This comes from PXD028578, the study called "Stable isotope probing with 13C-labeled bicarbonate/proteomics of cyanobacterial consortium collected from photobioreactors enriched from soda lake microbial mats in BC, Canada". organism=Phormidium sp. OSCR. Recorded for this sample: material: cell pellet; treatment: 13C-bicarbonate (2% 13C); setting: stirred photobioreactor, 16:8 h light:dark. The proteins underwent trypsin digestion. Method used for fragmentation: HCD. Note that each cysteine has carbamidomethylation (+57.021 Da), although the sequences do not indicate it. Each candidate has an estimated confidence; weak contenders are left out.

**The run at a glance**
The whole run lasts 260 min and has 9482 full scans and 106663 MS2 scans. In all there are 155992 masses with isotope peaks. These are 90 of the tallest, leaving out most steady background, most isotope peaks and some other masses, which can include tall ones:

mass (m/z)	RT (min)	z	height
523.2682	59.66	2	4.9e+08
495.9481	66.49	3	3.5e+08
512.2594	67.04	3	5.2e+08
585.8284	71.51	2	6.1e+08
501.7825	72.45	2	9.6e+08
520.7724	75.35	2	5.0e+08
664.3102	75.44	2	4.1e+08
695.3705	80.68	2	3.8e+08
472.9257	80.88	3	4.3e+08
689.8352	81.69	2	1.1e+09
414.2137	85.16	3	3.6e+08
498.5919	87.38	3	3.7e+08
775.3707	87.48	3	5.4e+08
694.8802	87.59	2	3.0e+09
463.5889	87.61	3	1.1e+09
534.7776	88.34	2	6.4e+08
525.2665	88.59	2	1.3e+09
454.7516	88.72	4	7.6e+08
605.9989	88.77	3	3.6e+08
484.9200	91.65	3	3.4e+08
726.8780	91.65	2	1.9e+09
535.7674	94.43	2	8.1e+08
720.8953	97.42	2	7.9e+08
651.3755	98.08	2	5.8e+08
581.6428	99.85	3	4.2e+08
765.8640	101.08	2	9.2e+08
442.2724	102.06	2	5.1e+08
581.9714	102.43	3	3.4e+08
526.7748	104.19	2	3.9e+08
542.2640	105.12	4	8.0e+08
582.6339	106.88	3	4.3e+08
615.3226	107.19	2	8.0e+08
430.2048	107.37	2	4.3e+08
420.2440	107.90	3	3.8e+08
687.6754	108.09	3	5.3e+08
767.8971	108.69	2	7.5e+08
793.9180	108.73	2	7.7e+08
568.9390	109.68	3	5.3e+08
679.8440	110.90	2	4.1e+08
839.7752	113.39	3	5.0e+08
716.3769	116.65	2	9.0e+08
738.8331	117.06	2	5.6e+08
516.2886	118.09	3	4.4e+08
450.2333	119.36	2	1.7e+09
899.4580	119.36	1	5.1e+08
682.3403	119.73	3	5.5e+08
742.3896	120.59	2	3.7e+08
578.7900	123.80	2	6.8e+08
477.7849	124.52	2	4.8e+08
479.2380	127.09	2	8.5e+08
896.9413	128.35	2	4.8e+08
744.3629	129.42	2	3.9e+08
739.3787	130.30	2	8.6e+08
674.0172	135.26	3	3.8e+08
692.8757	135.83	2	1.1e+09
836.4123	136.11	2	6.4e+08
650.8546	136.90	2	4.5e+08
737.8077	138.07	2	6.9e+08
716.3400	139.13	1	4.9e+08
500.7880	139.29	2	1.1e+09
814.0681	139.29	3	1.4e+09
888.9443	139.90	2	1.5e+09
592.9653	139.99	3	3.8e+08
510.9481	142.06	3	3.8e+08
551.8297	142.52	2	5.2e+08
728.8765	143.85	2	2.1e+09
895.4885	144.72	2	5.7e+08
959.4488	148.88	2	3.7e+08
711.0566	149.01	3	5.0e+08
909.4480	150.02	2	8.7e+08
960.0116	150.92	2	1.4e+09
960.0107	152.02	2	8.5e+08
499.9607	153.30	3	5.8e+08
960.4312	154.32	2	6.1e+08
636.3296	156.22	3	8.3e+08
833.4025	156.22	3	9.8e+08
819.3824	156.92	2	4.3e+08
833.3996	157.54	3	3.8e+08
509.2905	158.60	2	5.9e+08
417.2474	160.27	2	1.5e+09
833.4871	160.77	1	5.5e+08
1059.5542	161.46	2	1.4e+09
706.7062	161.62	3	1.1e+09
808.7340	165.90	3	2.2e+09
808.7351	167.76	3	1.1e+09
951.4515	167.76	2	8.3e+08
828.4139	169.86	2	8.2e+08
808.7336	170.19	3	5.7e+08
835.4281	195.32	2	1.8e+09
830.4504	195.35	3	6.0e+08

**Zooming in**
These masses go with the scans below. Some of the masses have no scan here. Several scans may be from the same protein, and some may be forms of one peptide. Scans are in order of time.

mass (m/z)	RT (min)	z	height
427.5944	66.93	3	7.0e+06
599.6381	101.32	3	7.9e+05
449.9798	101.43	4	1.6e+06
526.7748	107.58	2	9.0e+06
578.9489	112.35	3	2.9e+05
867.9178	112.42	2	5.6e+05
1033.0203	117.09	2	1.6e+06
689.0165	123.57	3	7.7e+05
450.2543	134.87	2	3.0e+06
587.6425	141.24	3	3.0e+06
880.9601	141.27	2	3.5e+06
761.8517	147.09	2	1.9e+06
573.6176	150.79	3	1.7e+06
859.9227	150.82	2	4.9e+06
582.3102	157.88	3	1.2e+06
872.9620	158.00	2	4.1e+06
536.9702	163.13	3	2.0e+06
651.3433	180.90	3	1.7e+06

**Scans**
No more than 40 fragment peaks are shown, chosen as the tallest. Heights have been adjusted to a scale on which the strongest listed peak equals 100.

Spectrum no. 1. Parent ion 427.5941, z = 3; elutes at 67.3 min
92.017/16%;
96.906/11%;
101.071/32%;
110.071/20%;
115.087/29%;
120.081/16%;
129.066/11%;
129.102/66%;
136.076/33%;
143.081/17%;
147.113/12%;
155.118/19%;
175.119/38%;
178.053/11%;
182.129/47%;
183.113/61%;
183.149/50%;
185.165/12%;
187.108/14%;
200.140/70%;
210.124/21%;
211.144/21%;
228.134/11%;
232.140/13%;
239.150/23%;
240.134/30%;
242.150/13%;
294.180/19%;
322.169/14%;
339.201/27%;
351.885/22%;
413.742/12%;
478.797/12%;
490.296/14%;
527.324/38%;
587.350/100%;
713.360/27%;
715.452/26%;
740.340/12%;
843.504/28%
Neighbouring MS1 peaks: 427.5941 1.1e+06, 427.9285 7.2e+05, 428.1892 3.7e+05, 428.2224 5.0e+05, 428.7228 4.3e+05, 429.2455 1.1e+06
Assignment: unknown

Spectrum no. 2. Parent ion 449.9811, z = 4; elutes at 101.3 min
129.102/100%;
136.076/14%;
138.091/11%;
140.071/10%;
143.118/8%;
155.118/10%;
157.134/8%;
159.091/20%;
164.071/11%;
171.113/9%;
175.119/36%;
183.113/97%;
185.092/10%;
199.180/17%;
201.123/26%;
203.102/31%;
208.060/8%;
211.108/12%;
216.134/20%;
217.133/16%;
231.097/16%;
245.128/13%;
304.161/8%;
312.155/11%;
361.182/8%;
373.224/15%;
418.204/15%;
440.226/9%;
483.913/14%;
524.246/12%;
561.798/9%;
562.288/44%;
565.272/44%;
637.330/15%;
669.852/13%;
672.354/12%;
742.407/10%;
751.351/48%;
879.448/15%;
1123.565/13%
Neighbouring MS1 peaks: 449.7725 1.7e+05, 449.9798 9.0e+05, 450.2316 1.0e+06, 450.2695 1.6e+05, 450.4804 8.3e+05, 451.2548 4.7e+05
Assignment: EVTESKPFKWFNER
Estimated confidence: 99%
Fragment annotation: 751.351 is y5; 565.272 is y4; 562.288 is y8++; 175.119 is y1; 201.123 is a2; 159.091 is imm W; 418.204 is y3; 373.224 is internal-KPF; 879.448 is y6; 1123.565 is y8; 669.852 is y10++; 211.108 is b2-H2O; 312.155 is b3-H2O; 440.226 is y6++; 304.161 is y2

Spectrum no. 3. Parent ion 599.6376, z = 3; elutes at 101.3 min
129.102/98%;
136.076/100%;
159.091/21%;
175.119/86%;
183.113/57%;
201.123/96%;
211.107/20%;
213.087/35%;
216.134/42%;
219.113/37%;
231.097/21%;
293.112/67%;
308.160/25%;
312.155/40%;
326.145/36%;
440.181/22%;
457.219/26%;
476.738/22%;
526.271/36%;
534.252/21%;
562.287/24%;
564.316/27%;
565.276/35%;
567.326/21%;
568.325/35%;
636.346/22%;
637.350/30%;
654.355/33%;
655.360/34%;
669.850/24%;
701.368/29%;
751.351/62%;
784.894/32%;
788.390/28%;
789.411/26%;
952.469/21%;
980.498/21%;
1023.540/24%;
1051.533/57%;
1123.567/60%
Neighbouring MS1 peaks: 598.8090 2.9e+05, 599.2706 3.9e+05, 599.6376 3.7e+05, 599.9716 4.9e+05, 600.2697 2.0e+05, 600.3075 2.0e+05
Same neutral mass as scan 2, in a different charge state and at about the same time. The peaks in common include scan 2's y1, y4, y5, y8, y8++ and y10++.
Assignment: EVTESKPFKWFNER
Estimated confidence: 90%
Fragment annotation: 201.123 is a2; 175.119 is y1; 751.351 is y5; 1123.567 is y8; 312.155 is b3-H2O; 565.276 is y4; 784.894 is y12++; 669.850 is y10++; 562.287 is y8++; 159.091 is imm W; 211.107 is b2-H2O

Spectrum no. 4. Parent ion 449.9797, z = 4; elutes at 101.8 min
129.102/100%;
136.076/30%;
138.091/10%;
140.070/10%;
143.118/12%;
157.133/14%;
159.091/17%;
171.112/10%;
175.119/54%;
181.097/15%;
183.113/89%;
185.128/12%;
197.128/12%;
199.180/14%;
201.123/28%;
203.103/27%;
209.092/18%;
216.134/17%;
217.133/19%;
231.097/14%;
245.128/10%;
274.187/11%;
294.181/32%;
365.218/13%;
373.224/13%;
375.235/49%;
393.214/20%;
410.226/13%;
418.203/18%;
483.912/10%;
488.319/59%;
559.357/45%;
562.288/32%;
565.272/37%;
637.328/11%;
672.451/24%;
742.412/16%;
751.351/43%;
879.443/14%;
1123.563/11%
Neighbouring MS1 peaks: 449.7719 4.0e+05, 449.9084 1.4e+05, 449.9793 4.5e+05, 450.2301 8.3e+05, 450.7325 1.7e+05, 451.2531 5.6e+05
The same neutral mass as scan 3, at another charge and at about the same time. The peaks in common include scan 3's y1, y4, y5, y8 and y8++.
Assignment: EVTESKPFKWFNER
Estimated confidence: 90%
Fragment annotation: 175.119 is y1; 751.351 is y5; 565.272 is y4; 562.288 is y8++; 201.123 is a2; 418.203 is y3; 159.091 is imm W; 879.443 is y6; 373.224 is internal-KPF; 1123.563 is y8

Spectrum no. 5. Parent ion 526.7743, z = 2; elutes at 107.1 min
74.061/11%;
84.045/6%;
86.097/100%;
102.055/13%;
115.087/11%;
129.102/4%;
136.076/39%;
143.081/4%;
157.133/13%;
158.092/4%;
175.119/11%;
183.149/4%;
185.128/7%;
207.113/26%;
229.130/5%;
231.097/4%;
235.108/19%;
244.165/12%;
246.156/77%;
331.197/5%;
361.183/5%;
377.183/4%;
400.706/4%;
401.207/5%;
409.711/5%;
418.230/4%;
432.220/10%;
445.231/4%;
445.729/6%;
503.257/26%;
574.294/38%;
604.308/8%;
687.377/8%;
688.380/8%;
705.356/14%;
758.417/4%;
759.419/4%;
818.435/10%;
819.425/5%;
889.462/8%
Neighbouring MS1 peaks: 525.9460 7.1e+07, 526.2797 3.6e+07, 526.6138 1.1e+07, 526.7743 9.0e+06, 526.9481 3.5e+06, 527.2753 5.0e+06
Assignment: YAITWSSPK
Estimated confidence: 99%
Fragment annotation: 86.097 is imm L/I; 136.076 is imm Y; 207.113 is a2; 235.108 is b2; 705.356 is y6; 157.133 is internal-AI-CO; 244.165 is y2; 74.061 is imm T; 818.435 is y7; 604.308 is y5; 185.128 is internal-AI; 331.197 is y3; 401.207 is y4-NH3; 129.102 is y1-H2O; 418.230 is y4

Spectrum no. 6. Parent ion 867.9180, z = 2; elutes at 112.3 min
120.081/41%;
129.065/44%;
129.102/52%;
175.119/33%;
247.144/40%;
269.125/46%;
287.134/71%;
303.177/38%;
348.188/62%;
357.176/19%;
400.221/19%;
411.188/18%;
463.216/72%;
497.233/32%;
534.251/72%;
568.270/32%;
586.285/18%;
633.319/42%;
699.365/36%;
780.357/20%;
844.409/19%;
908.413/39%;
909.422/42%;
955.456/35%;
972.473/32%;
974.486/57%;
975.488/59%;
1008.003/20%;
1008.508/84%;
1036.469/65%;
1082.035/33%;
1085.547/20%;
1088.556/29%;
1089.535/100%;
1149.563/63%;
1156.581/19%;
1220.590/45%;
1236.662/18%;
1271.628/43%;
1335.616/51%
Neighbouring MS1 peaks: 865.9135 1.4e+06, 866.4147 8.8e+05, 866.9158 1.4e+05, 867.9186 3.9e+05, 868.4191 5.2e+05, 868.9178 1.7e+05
Assignment: ASQLDALQQM(ox)VADSNK
Estimated confidence: 99%
Fragment annotation: 463.216 is y4; 534.251 is y5; 287.134 is b3; 1036.469 is y9; 1149.563 is y10; 348.188 is y3; 129.102 is y1-H2O; 1335.616 is y12; 269.125 is b3-H2O; 1220.590 is y11; 1271.628 is y12-CH4SO; 633.319 is y6; 909.422 is y8 isotope; 908.413 is y8; 699.365 is b7; 972.473 is y9-CH4SO; 497.233 is b5-H2O; 568.270 is b6-H2O; 780.357 is y7; 844.409 is y8-CH4SO; 357.176 is internal-QLD; 400.221 is b4; 586.285 is b6

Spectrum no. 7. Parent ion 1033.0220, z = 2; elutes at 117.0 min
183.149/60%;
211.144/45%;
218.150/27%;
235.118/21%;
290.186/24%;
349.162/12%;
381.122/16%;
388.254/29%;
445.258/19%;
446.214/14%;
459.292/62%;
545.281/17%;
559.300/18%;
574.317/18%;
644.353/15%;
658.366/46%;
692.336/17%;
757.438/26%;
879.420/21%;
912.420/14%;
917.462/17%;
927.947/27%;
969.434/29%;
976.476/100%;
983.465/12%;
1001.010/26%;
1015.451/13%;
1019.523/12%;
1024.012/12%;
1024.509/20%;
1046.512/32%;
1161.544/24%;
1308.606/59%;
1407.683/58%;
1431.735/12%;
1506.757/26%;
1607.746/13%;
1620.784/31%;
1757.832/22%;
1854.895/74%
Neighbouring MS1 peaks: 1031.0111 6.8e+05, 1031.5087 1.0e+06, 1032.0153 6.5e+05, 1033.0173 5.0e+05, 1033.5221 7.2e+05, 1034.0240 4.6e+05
Assignment: not identified

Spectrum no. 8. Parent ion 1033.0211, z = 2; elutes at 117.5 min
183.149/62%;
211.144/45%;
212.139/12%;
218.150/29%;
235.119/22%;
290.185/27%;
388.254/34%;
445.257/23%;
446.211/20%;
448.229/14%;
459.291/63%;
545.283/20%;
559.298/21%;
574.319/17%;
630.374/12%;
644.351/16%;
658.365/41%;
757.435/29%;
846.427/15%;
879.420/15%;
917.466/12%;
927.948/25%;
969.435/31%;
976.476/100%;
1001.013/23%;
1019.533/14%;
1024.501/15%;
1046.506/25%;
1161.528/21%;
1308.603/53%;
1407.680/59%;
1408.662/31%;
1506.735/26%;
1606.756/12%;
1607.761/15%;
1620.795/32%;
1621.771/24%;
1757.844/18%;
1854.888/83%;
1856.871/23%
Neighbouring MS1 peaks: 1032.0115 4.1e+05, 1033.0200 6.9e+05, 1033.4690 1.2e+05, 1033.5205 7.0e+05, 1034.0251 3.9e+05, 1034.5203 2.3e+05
Assignment: no reliable match

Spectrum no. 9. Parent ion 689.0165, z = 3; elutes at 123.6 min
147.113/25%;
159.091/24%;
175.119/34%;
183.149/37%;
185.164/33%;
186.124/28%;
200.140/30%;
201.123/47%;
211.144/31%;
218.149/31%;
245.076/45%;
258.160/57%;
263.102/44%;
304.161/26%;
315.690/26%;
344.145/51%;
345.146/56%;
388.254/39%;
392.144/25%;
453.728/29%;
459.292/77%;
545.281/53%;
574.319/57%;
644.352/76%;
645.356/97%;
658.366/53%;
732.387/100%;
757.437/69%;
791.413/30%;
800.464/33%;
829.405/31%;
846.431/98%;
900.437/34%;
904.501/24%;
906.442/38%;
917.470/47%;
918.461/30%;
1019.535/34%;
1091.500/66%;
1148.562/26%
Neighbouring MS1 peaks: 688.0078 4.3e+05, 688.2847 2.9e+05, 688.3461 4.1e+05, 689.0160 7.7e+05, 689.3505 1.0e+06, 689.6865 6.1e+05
Assignment: no peptide assigned

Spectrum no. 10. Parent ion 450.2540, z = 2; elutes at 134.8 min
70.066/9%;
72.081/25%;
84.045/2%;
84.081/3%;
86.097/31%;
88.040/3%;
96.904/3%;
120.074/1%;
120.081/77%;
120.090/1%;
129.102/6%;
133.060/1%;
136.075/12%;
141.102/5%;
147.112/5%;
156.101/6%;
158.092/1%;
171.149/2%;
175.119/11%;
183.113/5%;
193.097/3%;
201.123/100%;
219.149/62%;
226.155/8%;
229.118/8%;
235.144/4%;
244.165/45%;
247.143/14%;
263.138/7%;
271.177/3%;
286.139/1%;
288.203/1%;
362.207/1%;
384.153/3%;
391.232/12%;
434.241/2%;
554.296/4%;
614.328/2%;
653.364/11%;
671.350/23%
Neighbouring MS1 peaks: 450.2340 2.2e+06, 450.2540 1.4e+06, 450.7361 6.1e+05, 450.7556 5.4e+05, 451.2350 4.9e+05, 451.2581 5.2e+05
Assignment: FVVYFPK
Estimated confidence: 98%
Fragment annotation: 120.081 is imm F; 219.149 is a2; 244.165 is y2; 72.081 is imm V; 247.143 is b2; 391.232 is y3; 136.075 is imm Y; 653.364 is y5; 70.066 is imm P; 226.155 is y2-H2O; 263.138 is internal-VY; 129.102 is y1-H2O; 147.112 is y1; 554.296 is y4; 235.144 is internal-VY-CO; 84.081 is imm K-NH3; 362.207 is internal-VVY

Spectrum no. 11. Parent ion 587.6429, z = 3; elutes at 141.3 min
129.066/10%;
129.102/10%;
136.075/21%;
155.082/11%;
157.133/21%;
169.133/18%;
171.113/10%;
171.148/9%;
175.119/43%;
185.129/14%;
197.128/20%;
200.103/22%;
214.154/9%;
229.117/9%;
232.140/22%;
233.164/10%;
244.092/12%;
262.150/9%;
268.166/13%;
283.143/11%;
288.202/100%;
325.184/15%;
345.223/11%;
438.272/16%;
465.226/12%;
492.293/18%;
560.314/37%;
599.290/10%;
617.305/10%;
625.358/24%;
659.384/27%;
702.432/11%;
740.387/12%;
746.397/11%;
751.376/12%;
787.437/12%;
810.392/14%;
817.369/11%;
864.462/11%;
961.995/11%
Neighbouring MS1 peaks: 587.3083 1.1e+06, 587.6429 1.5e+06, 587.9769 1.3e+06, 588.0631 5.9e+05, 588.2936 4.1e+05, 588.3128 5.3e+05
Assignment: LGPVALGSQQGNM(ox)FLGR
Estimated confidence: 99%
Fragment annotation: 175.119 is y1; 232.140 is y2; 492.293 is y4; 438.272 is b5; 325.184 is internal-GPVA; 810.392 is y7; 268.166 is b3; 345.223 is y3; 746.397 is y7-CH4SO; 171.113 is b2

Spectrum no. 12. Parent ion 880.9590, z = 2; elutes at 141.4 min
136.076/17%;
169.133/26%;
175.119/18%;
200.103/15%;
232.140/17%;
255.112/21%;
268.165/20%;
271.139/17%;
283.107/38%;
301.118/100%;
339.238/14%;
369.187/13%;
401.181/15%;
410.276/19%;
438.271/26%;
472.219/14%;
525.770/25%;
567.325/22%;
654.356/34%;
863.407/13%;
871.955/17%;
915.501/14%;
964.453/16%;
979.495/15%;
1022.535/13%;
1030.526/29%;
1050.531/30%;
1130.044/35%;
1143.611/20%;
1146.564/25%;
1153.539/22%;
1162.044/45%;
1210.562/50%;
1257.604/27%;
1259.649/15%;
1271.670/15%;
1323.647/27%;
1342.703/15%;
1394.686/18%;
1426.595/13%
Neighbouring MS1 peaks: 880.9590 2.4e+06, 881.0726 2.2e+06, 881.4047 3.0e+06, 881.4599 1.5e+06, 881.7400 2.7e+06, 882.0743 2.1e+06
Same neutral mass as scan 11, at another charge and at about the same time. Recurring here: scan 11's b3, b5, y1 and y2.
Assignment: LGPVALGSQQGNM(ox)FLGR
Estimated confidence: 90%
Fragment annotation: 1210.562 is y11; 1323.647 is y12; 438.271 is b5; 1146.564 is y11-CH4SO; 1153.539 is y10; 268.165 is b3; 410.276 is a5; 175.119 is y1; 1394.686 is y13; 232.140 is y2; 871.955 is prec-H2O++; 1259.649 is y12-CH4SO

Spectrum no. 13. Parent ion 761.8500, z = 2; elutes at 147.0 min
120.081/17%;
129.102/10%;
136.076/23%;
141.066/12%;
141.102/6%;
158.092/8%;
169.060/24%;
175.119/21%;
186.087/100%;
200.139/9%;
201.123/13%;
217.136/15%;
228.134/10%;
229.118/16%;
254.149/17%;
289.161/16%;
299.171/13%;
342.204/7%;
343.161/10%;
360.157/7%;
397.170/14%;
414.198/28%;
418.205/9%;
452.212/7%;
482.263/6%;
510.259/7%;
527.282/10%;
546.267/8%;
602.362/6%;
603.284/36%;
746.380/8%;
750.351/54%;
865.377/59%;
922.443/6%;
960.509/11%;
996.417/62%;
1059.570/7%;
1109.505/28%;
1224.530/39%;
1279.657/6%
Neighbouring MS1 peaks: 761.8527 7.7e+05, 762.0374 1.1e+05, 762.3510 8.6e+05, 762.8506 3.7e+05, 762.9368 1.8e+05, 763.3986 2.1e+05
Assignment: ANIDLMDFGQENR
Estimated confidence: 99%
Fragment annotation: 186.087 is b2; 996.417 is y8; 865.377 is y7; 750.351 is y6; 1224.530 is y10; 603.284 is y5; 414.198 is b4; 1109.505 is y9; 169.060 is b2-NH3; 175.119 is y1; 120.081 is imm F; 229.118 is internal-ID; 289.161 is y2; 397.170 is b4-NH3; 299.171 is b3; 201.123 is internal-ID-CO; 228.134 is internal-NI; 343.161 is internal-NID; 527.282 is b5; 200.139 is internal-NI-CO; 418.205 is y3; 158.092 is a2; 546.267 is y4; 342.204 is internal-IDL; 510.259 is b5-NH3; 360.157 is internal-DLM

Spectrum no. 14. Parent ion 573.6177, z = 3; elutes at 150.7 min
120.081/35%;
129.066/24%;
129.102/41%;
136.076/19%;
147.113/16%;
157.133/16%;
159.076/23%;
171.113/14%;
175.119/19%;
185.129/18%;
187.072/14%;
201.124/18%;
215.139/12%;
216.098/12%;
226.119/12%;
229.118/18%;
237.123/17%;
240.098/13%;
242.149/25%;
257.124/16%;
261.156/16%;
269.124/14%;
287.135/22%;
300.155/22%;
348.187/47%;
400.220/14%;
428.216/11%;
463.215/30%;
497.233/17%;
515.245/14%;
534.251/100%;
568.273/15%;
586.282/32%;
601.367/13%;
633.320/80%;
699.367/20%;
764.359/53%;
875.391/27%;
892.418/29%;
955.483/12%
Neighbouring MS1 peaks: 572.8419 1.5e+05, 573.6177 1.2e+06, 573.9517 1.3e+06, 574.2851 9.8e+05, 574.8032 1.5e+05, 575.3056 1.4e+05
Compared with scan 6, this peptide measures about 15.99 Da lighter. Recurring here: that scan's b3, b4, b6, b7, y3, y4, y5 and y6. Shifted by that mass: that scan's y7 to 764.359, y8 to 892.418.
Assignment: ASQLDALQQMVADSNK
Estimated confidence: 99%
Fragment annotation: 534.251 is y5; 633.320 is y6; 764.359 is y7; 348.187 is y3; 129.102 is y1-H2O; 586.282 is b6; 463.215 is y4; 892.418 is y8; 875.391 is y8-NH3; 242.149 is internal-QL; 159.076 is b2; 287.135 is b3; 300.155 is internal-LDA; 699.367 is b7; 229.118 is internal-LD; 201.124 is internal-LD-CO; 185.129 is internal-AL; 497.233 is b5-H2O; 261.156 is y2; 257.124 is internal-QQ; 157.133 is internal-AL-CO; 147.113 is y1; 568.273 is b6-H2O; 269.124 is b3-H2O; 400.220 is b4; 515.245 is b5; 171.113 is internal-VA; 187.072 is internal-DA; 216.098 is internal-SQ; 955.483 is b9; 428.216 is internal-QLDA

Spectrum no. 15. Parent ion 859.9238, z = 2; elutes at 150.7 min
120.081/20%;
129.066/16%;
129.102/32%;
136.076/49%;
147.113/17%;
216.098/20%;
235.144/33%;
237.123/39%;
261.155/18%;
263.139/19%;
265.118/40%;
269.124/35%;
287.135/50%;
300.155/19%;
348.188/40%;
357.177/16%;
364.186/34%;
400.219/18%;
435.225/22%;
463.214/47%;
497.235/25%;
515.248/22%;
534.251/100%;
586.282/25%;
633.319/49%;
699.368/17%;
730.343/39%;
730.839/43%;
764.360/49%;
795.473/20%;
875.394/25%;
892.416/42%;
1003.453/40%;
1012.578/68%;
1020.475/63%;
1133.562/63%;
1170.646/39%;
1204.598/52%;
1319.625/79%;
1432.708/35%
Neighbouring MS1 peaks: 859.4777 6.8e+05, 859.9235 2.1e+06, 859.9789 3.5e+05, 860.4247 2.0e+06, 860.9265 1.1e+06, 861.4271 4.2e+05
The same neutral mass as scan 14, in a different charge state and at about the same time. Recurring here: that scan's y1, y2, y3, y4, y5, y6, y7 and y8.
Assignment: ASQLDALQQMVADSNK
Estimated confidence: 99%
Fragment annotation: 534.251 is y5; 1319.625 is y12; 1133.562 is y10; 1020.475 is y9; 1204.598 is y11; 287.135 is b3; 764.360 is y7; 633.319 is y6; 463.214 is y4; 892.416 is y8; 1003.453 is y9-NH3; 348.188 is y3; 269.124 is b3-H2O; 1432.708 is y13; 129.102 is y1-H2O; 586.282 is b6; 875.394 is y8-NH3; 497.235 is b5-H2O; 515.248 is b5; 216.098 is internal-SQ; 300.155 is internal-LDA; 261.155 is y2; 400.219 is b4; 699.368 is b7; 147.113 is y1; 357.177 is internal-QLD

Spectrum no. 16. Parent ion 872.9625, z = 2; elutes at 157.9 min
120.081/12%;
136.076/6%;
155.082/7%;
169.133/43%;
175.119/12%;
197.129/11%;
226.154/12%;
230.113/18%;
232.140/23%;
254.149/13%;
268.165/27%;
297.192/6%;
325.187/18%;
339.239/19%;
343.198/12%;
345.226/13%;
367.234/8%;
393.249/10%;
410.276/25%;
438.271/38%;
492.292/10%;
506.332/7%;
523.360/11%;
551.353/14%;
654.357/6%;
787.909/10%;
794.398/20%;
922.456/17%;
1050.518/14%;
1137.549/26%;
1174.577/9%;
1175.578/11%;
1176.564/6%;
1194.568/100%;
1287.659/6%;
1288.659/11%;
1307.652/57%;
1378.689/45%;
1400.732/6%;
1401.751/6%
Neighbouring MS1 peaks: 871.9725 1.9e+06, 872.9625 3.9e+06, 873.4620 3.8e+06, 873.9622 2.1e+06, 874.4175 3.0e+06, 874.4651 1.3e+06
Against scan 12, this peptide measures about 15.99 Da lighter. Shared peaks include scan 12's b3, b5, y1 and y2. Moved by the same mass: that scan's y10 to 1137.549, y11 to 1194.568, y12 to 1307.652, y13 to 1378.689.
Assignment: LGPVALGSQQGNMFLGR
Estimated confidence: 99%
Fragment annotation: 1194.568 is y11; 1307.652 is y12; 1378.689 is y13; 169.133 is internal-PV-CO; 438.271 is b5; 268.165 is b3; 1137.549 is y10; 410.276 is a5; 232.140 is y2; 794.398 is y7; 339.239 is a4; 325.187 is internal-GPVA; 922.456 is y8; 1050.518 is y9; 551.353 is b6; 345.226 is y3; 254.149 is internal-GPV; 175.119 is y1; 120.081 is imm F; 523.360 is a6; 197.129 is internal-PV; 787.909 is y15++; 492.292 is y4; 367.234 is b4; 155.082 is internal-GP; 1176.564 is y11-H2O

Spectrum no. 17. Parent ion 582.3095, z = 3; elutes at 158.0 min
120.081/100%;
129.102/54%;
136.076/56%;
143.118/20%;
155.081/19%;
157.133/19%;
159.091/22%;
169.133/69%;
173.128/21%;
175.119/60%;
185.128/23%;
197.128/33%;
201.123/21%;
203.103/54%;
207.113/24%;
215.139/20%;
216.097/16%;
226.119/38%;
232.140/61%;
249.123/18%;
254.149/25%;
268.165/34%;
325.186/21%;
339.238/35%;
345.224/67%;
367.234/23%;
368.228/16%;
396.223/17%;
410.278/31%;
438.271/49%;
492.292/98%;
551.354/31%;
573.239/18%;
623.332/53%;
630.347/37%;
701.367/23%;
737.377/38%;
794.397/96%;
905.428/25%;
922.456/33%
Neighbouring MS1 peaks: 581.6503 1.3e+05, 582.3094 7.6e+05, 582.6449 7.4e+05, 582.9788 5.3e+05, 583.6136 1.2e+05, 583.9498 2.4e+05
Same neutral mass as scan 16, in a different charge state and at about the same time. The peaks in common include scan 16's b5, b6, y1, y2, y3, y4, y7 and y8.
Assignment: LGPVALGSQQGNMFLGR
Estimated confidence: 99%
Fragment annotation: 120.081 is imm F; 492.292 is y4; 794.397 is y7; 169.133 is internal-PV-CO; 345.224 is y3; 232.140 is y2; 175.119 is y1; 623.332 is y5; 438.271 is b5; 737.377 is y6; 339.238 is a4; 268.165 is b3; 922.456 is y8; 197.128 is internal-PV; 410.278 is a5; 551.354 is b6; 254.149 is internal-GPV; 905.428 is y8-NH3; 367.234 is b4; 185.128 is internal-AL; 325.186 is internal-GPVA; 143.118 is a2; 157.133 is internal-AL-CO; 155.081 is internal-GP; 216.097 is internal-SQ

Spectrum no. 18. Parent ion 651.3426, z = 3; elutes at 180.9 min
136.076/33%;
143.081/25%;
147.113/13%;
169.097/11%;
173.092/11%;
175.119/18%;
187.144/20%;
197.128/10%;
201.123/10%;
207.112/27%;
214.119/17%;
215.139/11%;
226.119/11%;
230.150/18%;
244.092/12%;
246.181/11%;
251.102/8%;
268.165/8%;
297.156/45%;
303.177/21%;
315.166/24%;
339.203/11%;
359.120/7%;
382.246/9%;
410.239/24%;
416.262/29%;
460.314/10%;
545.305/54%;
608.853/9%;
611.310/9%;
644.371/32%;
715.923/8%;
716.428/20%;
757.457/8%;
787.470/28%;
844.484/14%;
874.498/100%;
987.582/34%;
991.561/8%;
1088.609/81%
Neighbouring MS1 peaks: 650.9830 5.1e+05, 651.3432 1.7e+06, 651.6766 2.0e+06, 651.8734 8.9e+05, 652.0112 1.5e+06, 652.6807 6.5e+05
Assignment: GADDYLTKPFSLVELGAR
Estimated confidence: 95%
From: Two component transcriptional regulator, winged helix family (Osc7112_3476, K9VIR0, Phormidium nigroviride)
Fragment annotation: 1088.609 is y10; 545.305 is y5; 136.076 is imm Y; 644.371 is y6; 416.262 is y4; 303.177 is y3; 175.119 is y1; 844.484 is y8; 244.092 is b3; 608.853 is y11++; 757.457 is y7; 991.561 is y9; 715.923 is y13++; 359.120 is b4
Likely interfering peptide: AAATISANAATIVK, charge 2, m/z 651.37; its peaks: 143.081 is b2; 147.113 is y1; 214.119 is b3; 246.181 is y2; 315.166 is b4; 460.314 is y4; 716.428 is y7; 787.470 is y8; 874.498 is y9; 987.582 is y10

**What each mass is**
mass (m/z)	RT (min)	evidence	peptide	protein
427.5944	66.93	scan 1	unassigned	-
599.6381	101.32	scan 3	EVTESKPFKWFNER	-
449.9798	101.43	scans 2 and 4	EVTESKPFKWFNER	-
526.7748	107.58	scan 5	YAITWSSPK	-
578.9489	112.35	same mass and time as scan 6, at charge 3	ASQLDALQQM(ox)VADSNK	-
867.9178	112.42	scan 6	ASQLDALQQM(ox)VADSNK	-
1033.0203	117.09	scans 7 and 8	unassigned	-
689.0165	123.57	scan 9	unassigned	-
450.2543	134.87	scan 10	FVVYFPK	-
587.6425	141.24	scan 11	LGPVALGSQQGNM(ox)FLGR	-
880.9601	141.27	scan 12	LGPVALGSQQGNM(ox)FLGR	-
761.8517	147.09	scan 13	ANIDLMDFGQENR	-
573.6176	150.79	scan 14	ASQLDALQQMVADSNK	-
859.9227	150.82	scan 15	ASQLDALQQMVADSNK	-
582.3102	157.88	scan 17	LGPVALGSQQGNMFLGR	-
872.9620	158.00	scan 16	LGPVALGSQQGNMFLGR	-
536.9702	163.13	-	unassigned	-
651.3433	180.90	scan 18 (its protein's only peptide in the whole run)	GADDYLTKPFSLVELGAR	Two component transcriptional regulator, winged helix family (K9VIR0) (rests on one peptide)